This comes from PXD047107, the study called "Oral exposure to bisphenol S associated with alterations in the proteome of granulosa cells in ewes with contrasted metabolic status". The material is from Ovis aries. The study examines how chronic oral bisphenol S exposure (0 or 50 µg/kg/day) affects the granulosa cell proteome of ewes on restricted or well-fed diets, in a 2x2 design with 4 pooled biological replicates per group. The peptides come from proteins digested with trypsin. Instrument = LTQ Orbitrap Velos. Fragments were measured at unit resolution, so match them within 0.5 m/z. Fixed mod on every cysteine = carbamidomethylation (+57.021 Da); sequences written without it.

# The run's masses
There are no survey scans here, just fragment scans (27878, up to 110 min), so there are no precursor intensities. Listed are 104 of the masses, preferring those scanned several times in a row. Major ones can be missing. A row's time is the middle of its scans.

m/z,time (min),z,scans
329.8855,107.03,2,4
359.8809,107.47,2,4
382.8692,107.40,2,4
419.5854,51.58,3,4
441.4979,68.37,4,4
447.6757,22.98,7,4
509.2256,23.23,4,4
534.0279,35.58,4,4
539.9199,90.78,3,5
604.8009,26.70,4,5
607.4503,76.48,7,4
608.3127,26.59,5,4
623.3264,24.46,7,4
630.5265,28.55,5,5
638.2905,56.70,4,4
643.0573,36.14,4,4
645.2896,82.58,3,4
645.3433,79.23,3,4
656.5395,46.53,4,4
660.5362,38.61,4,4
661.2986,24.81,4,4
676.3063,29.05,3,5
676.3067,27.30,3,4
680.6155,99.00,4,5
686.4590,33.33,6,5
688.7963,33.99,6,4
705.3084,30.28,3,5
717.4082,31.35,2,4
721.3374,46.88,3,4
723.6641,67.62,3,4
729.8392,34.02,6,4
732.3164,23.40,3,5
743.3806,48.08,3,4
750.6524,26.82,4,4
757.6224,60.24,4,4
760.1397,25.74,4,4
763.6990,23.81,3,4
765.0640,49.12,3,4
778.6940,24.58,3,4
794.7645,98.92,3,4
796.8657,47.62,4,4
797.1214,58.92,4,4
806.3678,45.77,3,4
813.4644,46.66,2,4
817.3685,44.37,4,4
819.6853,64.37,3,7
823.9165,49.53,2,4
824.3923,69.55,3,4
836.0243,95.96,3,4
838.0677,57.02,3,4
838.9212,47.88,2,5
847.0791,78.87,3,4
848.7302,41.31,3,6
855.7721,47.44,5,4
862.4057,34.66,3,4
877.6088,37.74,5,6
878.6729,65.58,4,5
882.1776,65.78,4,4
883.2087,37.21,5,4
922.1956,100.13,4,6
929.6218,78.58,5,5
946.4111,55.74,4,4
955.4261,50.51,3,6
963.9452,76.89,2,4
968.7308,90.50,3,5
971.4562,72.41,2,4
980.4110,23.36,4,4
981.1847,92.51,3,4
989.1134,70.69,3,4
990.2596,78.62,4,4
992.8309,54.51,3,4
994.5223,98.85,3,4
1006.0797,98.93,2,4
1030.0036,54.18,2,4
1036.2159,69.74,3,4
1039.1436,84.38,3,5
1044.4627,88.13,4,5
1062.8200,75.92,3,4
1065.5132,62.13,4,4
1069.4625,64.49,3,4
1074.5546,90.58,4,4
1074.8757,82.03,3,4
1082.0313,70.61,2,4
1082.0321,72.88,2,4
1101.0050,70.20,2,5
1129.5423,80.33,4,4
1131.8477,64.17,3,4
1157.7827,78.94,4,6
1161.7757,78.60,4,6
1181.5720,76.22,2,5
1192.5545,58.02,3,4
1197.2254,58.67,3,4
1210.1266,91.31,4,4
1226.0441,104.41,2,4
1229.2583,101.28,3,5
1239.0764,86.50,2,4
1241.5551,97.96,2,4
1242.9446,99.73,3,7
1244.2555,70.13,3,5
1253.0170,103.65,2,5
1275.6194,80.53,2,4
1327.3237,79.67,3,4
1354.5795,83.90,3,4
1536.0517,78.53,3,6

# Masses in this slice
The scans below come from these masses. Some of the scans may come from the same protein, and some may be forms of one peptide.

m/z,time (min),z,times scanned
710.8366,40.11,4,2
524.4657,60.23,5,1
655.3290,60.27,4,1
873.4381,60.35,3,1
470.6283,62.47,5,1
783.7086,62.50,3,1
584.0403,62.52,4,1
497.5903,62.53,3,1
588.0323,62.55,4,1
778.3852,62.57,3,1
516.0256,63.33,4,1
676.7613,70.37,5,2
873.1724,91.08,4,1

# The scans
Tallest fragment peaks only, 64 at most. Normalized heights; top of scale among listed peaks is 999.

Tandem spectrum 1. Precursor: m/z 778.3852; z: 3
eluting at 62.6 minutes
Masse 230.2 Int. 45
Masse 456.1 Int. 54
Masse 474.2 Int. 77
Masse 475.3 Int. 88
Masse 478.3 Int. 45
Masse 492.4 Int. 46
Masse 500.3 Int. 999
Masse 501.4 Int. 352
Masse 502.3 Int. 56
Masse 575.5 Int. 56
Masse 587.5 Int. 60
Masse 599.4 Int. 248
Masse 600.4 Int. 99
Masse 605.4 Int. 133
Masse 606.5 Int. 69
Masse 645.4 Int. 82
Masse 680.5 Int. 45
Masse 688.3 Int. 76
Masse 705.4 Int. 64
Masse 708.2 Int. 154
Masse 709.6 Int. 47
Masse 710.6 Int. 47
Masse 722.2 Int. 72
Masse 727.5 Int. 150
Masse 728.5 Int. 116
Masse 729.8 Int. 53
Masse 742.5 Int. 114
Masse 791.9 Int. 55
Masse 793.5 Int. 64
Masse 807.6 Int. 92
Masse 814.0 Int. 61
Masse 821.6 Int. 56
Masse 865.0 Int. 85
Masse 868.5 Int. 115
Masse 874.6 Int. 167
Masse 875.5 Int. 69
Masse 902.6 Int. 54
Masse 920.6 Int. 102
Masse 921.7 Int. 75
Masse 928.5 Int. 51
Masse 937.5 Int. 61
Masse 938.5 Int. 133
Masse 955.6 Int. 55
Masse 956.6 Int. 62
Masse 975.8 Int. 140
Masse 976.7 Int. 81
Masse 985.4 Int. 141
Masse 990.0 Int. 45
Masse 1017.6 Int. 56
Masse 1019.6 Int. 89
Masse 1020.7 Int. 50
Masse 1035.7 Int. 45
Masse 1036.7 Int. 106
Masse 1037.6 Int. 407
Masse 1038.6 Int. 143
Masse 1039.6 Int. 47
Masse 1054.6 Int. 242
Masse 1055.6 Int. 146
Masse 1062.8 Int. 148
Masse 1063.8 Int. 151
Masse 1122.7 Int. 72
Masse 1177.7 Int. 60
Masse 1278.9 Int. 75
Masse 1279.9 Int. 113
Peak labels: -
Candidate peptides: no peptide assigned

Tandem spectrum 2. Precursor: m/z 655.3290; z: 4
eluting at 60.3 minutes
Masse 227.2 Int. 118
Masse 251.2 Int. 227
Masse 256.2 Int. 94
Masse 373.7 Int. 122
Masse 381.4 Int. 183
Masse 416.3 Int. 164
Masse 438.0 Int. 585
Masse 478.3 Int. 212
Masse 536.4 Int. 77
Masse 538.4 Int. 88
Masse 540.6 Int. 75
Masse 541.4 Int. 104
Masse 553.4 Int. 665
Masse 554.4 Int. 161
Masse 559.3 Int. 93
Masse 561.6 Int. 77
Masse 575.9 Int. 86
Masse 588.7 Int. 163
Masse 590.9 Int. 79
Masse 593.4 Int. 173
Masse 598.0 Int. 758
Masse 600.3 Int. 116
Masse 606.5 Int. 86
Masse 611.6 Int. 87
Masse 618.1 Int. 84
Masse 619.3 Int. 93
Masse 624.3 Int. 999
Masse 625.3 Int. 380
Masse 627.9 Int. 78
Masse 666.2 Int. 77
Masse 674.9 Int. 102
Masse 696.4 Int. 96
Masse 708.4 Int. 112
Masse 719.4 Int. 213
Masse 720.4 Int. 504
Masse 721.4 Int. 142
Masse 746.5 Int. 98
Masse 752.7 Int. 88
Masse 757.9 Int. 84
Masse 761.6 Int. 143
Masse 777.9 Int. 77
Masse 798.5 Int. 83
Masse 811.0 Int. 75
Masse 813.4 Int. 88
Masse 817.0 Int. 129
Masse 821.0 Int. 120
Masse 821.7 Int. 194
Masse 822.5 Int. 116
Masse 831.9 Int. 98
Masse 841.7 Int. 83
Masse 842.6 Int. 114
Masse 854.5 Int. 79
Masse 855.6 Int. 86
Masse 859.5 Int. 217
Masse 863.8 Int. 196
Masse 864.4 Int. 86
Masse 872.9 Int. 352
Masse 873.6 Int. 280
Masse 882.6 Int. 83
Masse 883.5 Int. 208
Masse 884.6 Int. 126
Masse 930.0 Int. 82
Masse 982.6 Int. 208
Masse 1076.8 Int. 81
Peak labels:
y3	416.3
y4	553.4
y5	624.3
y6	761.6
y6++	381.4
y7++	438.0
y9	1076.8
y12++	696.4
y15++	831.9
b5	478.3
b6	593.4
b7++	373.7
b8	859.5
b17++	872.9
b22+++	777.9
y4-NH3	536.4
y4 iso1	554.4
y5 iso1	625.3
Candidate peptides:
  AVGHLDDLPGTLSDLSDLHAHKLR + a calcium ion in place of two protons (+37.947 Da) (site open), very likely
Protein: Hemoglobin subunit alpha-1/2 (P68240) (or a close relative)

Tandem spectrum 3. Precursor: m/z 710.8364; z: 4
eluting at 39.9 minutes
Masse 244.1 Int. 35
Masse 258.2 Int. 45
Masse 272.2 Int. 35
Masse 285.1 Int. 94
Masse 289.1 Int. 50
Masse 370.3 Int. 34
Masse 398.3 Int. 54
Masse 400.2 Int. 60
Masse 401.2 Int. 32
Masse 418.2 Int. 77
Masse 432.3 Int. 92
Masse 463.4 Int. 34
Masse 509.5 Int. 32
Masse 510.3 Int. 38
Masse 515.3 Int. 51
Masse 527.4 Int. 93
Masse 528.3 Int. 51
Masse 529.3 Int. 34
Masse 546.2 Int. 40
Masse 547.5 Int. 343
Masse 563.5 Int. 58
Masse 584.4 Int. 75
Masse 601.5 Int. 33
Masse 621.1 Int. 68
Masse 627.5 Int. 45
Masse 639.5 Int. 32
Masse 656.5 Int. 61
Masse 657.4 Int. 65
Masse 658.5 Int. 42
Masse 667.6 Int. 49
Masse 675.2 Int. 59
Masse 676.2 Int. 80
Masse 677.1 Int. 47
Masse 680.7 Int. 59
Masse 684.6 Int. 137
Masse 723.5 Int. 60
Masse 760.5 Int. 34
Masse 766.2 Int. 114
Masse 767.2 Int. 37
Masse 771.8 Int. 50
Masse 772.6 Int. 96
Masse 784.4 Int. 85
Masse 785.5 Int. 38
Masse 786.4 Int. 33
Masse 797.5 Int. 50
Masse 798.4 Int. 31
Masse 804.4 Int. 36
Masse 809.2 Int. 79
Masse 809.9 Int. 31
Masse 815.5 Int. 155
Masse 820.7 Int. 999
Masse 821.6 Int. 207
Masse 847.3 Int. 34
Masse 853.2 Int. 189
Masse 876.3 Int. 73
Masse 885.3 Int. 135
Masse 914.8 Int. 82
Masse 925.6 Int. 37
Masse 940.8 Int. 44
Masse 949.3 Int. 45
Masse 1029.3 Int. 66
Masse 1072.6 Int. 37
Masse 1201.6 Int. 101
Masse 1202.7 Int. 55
Peak labels: -
Candidate peptides: none found

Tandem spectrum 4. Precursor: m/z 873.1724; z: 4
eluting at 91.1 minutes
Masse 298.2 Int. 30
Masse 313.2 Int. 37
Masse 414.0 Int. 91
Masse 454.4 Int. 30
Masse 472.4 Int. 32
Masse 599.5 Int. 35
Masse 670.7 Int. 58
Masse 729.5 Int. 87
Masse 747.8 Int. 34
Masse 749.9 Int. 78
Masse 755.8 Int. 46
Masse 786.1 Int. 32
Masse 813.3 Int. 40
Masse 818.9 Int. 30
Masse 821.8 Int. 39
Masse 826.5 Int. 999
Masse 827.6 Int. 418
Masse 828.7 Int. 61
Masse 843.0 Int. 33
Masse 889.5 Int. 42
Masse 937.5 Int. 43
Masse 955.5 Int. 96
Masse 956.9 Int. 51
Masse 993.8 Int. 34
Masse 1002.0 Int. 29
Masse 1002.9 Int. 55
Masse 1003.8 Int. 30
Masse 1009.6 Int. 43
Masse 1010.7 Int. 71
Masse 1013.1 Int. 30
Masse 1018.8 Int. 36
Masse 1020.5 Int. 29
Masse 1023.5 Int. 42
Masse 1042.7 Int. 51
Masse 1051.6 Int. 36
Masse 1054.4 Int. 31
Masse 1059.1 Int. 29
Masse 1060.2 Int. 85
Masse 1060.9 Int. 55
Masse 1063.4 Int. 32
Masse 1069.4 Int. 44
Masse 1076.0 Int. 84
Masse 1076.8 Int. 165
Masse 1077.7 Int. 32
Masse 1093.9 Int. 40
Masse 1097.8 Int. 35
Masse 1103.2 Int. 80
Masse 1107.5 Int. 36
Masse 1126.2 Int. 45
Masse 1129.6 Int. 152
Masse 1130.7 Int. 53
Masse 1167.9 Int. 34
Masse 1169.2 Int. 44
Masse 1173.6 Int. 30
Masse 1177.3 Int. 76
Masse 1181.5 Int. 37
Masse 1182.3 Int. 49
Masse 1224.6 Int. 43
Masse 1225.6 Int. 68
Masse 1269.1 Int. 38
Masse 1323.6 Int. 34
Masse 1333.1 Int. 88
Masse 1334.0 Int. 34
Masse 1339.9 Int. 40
Peak labels: -
Candidate peptides: no peptide assigned

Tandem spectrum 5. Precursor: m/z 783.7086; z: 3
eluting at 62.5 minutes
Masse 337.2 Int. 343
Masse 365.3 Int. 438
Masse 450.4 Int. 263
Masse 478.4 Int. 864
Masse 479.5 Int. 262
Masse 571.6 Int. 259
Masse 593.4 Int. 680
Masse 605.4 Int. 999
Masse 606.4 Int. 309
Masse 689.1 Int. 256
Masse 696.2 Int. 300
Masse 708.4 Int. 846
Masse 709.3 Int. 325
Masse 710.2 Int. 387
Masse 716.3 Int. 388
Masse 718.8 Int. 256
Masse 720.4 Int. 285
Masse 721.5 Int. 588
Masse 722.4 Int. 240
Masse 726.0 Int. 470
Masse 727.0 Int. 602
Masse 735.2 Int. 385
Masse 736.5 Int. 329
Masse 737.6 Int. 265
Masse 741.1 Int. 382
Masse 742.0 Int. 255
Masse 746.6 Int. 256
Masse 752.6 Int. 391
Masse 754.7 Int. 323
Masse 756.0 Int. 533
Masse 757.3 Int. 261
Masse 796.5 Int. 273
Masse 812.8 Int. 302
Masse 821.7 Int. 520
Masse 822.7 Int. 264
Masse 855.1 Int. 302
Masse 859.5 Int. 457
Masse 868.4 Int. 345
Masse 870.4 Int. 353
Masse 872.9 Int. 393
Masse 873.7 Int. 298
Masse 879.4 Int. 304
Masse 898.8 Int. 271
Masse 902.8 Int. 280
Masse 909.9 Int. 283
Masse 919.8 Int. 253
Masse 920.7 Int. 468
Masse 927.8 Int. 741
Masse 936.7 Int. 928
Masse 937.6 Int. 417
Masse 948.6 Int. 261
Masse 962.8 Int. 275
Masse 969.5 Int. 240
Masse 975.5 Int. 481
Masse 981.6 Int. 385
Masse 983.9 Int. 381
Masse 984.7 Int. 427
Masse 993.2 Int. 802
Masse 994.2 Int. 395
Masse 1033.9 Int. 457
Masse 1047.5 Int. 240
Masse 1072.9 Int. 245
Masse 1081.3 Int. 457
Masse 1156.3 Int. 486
Relative to scan 2, the neutral mass is about 269.18 Da lighter. Recurring here: that scan's b5, b6 and b17++.
Peak labels:
y5	605.4
y15++	821.7
y16++	879.4
y17++	936.7
y18++	993.2
b4	365.3
b5	478.4
b6	593.4
b7	708.4
b16++	796.5
b17++	872.9
b20++	1033.9
a5	450.4
b5 iso1	479.5
y5 iso1	606.4
b7 iso1	709.3
Candidate peptides:
  AVGHLDDLPGTLSDLSDLHAHK and a calcium ion in place of two protons (+37.947 Da), position not fixed by the fragments, very likely
Protein: Hemoglobin subunit alpha-1/2 (P68240) (or a close relative)

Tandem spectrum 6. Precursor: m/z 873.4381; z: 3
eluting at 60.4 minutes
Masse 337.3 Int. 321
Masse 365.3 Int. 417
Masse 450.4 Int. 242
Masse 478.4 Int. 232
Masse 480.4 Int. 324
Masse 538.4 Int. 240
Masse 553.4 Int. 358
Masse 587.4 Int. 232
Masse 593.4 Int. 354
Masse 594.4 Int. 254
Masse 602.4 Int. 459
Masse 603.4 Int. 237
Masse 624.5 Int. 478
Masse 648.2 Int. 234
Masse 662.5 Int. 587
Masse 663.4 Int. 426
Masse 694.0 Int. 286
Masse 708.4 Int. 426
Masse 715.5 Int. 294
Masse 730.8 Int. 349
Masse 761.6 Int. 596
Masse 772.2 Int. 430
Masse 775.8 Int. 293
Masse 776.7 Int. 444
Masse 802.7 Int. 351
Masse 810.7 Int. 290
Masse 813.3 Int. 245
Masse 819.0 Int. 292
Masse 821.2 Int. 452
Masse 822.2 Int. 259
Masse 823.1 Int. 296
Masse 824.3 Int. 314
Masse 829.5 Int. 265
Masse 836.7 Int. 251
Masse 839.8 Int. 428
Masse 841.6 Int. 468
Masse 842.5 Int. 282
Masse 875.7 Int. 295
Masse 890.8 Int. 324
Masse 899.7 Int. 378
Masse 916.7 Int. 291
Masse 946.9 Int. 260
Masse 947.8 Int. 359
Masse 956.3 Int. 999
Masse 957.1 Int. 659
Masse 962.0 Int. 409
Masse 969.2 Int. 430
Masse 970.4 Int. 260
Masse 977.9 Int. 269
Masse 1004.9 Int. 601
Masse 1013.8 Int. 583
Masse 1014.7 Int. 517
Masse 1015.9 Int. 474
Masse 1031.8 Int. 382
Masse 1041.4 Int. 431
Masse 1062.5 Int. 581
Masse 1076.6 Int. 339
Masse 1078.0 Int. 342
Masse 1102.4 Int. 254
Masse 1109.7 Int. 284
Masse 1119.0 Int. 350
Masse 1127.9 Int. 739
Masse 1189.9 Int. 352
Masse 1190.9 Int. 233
Same neutral mass as scan 2, in a different charge state and at about the same time. A modification may sit on another residue here, which would move the fragments between the two sites. The peaks in common include scan 2's b5, b6, y4, y5 and y6.
Peak labels:
y4	553.4
y5	624.5
y6	761.6
y10	1189.9
y16++	899.7
y17++	956.3
y18++	1013.8
y20++	1127.9
b4	365.3
b5	478.4
b6	593.4
b7	708.4
b21++	1102.4
a5	450.4
y12++ or b14++	715.5
y13++ or b15++	772.2
b11 or y9	1076.6
y10 iso1	1190.9
Candidate peptides:
  AVGHLDDLPGTLSDLSDLHAHKLR with a calcium ion in place of two protons (+37.947 Da) (unlocalised), very likely
Protein: Hemoglobin subunit alpha-1/2 (P68240) (or a close relative)

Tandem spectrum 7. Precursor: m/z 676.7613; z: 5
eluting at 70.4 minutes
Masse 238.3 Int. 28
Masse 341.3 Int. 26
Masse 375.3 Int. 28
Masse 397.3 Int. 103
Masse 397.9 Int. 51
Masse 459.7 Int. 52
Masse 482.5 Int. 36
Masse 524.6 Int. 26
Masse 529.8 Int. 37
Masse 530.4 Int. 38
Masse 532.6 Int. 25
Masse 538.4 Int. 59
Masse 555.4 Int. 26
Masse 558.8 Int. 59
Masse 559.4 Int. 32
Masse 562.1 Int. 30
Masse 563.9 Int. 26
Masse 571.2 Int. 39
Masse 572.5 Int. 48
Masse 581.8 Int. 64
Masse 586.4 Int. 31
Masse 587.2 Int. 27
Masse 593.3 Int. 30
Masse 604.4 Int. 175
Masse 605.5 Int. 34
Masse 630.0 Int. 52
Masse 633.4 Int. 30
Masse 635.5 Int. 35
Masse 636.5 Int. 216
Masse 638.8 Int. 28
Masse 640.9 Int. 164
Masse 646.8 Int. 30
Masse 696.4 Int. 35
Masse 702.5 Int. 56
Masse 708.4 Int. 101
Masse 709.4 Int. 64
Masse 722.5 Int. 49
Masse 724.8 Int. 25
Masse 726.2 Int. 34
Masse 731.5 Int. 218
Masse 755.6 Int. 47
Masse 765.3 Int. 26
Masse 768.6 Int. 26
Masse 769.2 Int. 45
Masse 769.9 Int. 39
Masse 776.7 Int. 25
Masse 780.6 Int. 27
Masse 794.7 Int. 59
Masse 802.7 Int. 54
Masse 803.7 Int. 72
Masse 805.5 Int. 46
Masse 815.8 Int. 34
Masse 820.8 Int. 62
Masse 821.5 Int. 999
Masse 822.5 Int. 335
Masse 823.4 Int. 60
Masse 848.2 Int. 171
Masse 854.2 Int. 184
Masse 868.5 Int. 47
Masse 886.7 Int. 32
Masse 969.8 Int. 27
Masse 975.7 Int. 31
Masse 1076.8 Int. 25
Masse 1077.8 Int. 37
Peak labels:
y5	604.4
y19+++	731.5
b6	593.3
b7	708.4
b8	821.5
b17++	854.2
y23-H2O+++ or y23-NH3+++	848.2
y5 iso1	605.5
b8 iso1	822.5
Candidate peptides:
  AVGHLDDLPGTLSDLSDLHAHKLRVDPVNFK, near certain
Protein: Hemoglobin subunit alpha-1/2 (P68240) (or a close relative)

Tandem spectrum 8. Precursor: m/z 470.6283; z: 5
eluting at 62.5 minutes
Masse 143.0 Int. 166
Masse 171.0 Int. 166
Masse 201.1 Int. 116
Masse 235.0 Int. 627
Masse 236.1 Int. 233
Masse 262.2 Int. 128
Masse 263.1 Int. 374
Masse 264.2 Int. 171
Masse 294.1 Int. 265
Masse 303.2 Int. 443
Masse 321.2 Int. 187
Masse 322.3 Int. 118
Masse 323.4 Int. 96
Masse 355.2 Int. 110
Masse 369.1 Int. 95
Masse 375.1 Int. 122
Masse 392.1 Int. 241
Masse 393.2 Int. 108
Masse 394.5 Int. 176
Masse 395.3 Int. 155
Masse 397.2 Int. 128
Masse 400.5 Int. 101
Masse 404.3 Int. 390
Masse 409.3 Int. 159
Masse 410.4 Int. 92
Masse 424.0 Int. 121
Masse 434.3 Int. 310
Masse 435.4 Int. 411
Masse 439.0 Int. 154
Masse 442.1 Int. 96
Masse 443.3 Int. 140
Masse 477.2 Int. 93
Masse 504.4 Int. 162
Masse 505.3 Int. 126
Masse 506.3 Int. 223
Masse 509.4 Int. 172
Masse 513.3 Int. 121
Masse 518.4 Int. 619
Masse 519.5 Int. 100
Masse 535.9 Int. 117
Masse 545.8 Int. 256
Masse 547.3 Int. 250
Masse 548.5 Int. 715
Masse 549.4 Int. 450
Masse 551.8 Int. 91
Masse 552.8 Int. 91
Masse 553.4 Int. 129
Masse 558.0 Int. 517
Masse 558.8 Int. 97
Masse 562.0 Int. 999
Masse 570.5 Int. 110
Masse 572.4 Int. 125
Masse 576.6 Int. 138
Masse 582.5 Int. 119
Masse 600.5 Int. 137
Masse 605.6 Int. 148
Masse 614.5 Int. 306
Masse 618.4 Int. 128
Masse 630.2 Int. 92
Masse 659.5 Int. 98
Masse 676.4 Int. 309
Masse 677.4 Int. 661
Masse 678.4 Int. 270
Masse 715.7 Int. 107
Peak labels:
y3	355.2
y5++	303.2
y7++	404.3
y9++	518.4
y10++	562.0
y11++	618.4
b2	171.0
b11++	558.0
b12++	614.5
Candidate peptides:
  AVGHLDDLPGTLSDLSDLHAHK plus a calcium ion in place of two protons (+37.947 Da), site not determined, long shot
Protein: Hemoglobin subunit alpha-1/2 (P68240) (or a close relative), if the peptide is right

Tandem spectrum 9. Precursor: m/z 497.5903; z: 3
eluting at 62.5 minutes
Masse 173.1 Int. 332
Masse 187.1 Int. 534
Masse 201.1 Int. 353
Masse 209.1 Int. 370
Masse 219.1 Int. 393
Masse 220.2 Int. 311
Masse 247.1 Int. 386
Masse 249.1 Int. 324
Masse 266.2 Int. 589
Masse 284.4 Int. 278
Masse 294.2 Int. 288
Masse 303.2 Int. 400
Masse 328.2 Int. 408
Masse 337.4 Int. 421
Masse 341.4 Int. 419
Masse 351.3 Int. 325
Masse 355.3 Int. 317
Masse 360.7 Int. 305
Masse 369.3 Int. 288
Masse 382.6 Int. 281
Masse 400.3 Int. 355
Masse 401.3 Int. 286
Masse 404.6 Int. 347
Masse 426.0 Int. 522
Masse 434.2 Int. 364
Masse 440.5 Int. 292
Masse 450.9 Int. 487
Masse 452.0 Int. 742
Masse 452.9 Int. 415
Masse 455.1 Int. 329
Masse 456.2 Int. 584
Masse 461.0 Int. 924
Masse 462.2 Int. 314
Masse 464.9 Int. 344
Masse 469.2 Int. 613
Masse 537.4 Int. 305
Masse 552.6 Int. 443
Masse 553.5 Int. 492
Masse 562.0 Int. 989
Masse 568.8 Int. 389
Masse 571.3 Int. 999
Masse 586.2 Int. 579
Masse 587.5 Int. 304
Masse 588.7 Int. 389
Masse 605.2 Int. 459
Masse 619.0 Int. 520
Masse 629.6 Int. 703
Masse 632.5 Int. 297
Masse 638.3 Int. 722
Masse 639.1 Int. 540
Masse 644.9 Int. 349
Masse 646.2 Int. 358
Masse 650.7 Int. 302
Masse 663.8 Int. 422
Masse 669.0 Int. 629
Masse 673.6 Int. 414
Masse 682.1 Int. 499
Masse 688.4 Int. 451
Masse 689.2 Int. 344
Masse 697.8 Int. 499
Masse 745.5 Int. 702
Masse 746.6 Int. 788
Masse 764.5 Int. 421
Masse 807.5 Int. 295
Peak labels:
y2	284.4
y3	355.3
y5	605.2
y7	807.5
y8++	461.0
y10++	562.0
y12++	669.0
b4	369.3
b5	456.2
b6	571.3
b11++	568.8
Candidate peptides:
  PGTLSDLSDLHAHK, near certain
Protein: Hemoglobin subunit alpha-1/2 (P68240) (or a close relative)

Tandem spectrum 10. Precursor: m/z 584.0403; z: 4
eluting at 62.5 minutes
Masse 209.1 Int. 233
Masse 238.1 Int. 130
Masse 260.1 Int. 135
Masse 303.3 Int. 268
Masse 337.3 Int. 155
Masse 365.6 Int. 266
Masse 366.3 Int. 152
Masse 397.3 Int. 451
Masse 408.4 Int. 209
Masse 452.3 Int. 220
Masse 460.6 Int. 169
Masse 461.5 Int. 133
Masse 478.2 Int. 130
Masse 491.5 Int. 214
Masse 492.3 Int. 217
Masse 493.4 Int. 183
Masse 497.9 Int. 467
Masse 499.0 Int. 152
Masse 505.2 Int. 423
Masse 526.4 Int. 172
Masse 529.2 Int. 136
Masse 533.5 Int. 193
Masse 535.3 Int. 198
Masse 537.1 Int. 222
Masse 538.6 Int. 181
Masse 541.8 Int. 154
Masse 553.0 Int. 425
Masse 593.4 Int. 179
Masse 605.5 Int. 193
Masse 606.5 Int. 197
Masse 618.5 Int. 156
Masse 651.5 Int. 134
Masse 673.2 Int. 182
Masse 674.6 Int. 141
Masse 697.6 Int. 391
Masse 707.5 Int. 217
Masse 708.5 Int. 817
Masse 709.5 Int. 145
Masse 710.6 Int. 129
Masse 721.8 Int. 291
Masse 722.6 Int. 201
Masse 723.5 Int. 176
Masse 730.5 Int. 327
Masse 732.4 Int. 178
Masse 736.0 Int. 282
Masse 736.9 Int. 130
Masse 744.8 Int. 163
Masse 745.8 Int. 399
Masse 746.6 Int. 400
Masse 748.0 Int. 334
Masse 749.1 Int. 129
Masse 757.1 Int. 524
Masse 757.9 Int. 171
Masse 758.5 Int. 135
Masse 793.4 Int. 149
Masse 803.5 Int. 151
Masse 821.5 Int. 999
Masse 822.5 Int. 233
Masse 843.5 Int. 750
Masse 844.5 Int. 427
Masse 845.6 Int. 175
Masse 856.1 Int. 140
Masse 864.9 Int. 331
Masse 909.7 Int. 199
Against scan 5, the neutral mass is about 15.97 Da lighter. The peaks in common include that scan's b5, b6 and y5. Moved by the same mass, divided by the ion's charge: that scan's b17++ to 864.9.
Peak labels:
y4	492.3
y5	605.5
y11++	618.5
y13++	697.6
y14++	745.8
y14+++	497.9
b5	478.2
b6	593.4
b7	730.5
b8	843.5
b12++	606.5
b14++	707.5
b17++	864.9
y3-H2O or a4	337.3
b8 iso1	844.5
Candidate peptides:
  AVGHLDDLPGTLSDLSDLHAHK with a sodium ion in place of a proton (+21.982 Da); the site is not settled, very likely
Protein: Hemoglobin subunit alpha-1/2 (P68240) (or a close relative)

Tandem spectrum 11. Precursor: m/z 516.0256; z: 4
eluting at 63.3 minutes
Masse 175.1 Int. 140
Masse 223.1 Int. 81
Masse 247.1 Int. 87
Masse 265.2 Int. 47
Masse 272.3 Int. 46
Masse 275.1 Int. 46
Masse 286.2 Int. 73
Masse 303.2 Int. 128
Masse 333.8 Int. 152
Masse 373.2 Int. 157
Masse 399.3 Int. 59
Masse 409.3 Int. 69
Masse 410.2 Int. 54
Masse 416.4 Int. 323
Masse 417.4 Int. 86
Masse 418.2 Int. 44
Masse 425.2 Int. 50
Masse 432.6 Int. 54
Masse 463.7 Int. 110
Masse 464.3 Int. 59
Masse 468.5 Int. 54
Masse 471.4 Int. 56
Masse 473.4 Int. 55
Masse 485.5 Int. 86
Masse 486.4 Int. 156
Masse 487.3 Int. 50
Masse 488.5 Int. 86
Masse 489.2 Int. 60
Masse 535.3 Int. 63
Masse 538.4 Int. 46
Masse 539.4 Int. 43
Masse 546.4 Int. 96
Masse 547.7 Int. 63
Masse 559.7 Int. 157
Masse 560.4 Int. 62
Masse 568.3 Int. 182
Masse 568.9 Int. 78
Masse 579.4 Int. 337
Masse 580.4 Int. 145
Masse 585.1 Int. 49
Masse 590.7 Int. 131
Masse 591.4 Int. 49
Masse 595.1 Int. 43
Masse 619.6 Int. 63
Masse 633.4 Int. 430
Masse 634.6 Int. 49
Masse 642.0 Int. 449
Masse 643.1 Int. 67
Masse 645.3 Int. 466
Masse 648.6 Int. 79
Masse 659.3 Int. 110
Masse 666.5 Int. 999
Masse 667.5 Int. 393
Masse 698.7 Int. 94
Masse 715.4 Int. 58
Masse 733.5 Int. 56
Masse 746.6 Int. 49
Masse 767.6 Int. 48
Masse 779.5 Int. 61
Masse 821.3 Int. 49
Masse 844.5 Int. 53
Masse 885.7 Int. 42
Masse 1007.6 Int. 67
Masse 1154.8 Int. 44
Peak labels:
y1	175.1
y2	303.2
y3	416.4
y5	659.3
y9++	560.4
y10++	642.0
b3	373.2
b4++	265.2
b6	779.5
b10++	645.3
y2-NH3	286.2
y3-NH3	399.3
y3 iso1	417.4
Candidate peptides:
  VLCRIHYDTMIENLKR, near certain
Protein: LIM/homeobox protein Lhx6 (JEQ12_013611, A0A836AI35)

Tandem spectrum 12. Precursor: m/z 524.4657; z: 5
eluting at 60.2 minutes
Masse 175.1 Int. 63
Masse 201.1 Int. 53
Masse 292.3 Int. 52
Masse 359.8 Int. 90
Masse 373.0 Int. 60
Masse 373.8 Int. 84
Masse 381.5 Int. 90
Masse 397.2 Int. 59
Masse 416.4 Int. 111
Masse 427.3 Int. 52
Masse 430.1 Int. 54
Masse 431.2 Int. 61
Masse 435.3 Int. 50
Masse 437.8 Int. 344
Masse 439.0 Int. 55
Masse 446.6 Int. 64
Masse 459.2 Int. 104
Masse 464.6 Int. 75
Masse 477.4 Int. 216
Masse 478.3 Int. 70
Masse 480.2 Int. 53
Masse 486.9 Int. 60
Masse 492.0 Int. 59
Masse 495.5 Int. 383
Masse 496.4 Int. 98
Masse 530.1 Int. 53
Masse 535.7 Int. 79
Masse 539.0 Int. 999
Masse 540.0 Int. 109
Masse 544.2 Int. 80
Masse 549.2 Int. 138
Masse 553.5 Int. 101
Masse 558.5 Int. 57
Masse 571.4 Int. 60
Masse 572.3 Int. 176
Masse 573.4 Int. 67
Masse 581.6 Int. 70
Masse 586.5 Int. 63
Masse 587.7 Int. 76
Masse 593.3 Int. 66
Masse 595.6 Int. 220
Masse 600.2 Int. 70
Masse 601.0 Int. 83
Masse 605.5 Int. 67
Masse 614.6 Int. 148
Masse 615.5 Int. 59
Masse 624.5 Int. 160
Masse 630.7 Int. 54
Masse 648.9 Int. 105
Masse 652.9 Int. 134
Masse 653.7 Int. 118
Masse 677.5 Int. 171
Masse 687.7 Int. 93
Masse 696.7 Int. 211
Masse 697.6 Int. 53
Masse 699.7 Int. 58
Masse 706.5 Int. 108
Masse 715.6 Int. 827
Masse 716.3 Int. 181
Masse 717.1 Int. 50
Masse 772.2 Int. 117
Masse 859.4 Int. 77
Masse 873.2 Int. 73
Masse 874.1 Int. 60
Peak labels: -
Candidate peptides: no reliable match

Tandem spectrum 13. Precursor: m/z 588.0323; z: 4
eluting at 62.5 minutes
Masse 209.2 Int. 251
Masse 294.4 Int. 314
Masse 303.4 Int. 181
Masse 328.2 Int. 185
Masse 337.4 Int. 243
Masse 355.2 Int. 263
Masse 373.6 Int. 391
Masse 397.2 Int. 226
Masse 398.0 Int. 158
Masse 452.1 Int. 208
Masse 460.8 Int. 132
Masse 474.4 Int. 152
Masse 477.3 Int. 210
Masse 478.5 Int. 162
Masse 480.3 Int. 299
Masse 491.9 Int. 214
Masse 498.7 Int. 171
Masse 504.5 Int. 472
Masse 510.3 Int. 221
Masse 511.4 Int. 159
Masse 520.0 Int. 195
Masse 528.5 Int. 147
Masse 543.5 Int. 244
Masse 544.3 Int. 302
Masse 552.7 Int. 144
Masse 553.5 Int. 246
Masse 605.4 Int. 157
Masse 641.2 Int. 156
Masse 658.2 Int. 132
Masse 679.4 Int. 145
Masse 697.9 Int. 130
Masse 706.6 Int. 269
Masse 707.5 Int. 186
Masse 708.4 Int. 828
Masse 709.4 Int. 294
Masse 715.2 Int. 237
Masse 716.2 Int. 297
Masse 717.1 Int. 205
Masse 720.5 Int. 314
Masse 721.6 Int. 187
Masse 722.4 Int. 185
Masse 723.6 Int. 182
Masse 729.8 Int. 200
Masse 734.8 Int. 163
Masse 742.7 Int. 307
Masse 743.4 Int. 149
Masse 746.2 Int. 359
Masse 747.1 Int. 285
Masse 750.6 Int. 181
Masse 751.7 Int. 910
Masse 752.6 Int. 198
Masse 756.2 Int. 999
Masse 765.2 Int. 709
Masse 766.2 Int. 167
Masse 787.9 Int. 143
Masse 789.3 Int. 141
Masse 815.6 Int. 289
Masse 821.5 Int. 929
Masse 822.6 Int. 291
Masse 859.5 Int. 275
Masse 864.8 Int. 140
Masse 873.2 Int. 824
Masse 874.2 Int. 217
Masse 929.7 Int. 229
Compared with scan 2, this peptide measures about 269.19 Da lighter. Recurring here: scan 2's b7++, b8 and b17++. Moved by the same mass: that scan's y5 to 355.2 (y3 here).
Peak labels:
y3	355.2
y5	605.4
y6	720.5
y19+++	708.4
b7++	373.6
b8	859.5
b13++	658.2
b16++	815.6
b17++	873.2
b18++	929.7
b7 or y14++	746.2
y6 iso1	721.6
Candidate peptides:
  AVGHLDDLPGTLSDLSDLHAHK plus a calcium ion in place of two protons (+37.947 Da), site not determined, very likely
Protein: Hemoglobin subunit alpha-1/2 (P68240) (or a close relative)

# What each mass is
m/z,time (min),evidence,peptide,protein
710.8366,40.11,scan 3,unassigned,-
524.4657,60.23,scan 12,unassigned,-
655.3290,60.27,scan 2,AVGHLDDLPGTLSDLSDLHAHKLR with a calcium ion in place of two protons (+37.947 Da) (unlocalised),Hemoglobin subunit alpha-1/2 (P68240) (or a close relative)
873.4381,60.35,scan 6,"AVGHLDDLPGTLSDLSDLHAHKLR, carrying a calcium ion in place of two protons (+37.947 Da) at an undetermined site",Hemoglobin subunit alpha-1/2 (P68240) (or a close relative)
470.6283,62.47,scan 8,AVGHLDDLPGTLSDLSDLHAHK + a calcium ion in place of two protons (+37.947 Da) (site open) (only a guess),"Hemoglobin subunit alpha-1/2 (P68240) (or a close relative), if the peptide is right"
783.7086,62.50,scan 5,AVGHLDDLPGTLSDLSDLHAHK + a calcium ion in place of two protons (+37.947 Da) (site open),Hemoglobin subunit alpha-1/2 (P68240) (or a close relative)
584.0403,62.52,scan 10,"AVGHLDDLPGTLSDLSDLHAHK and a sodium ion in place of a proton (+21.982 Da), position not fixed by the fragments",Hemoglobin subunit alpha-1/2 (P68240) (or a close relative)
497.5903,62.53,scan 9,PGTLSDLSDLHAHK,Hemoglobin subunit alpha-1/2 (P68240) (or a close relative)
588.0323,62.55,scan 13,"AVGHLDDLPGTLSDLSDLHAHK and a calcium ion in place of two protons (+37.947 Da), position not fixed by the fragments",Hemoglobin subunit alpha-1/2 (P68240) (or a close relative)
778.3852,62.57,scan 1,unassigned,-
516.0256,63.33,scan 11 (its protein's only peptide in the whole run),VLCRIHYDTMIENLKR,LIM/homeobox protein Lhx6 (A0A836AI35) (rests on one peptide)
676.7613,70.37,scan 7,AVGHLDDLPGTLSDLSDLHAHKLRVDPVNFK,Hemoglobin subunit alpha-1/2 (P68240) (or a close relative)
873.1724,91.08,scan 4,unassigned,-

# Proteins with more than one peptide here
- Scans 2, 5, 6, 7, 9, 10 and 13: 4 peptides of Hemoglobin subunit alpha-1/2 (P68240). These scans cover residues 70-100 of its 142 residues. Scan 8 may belong here too.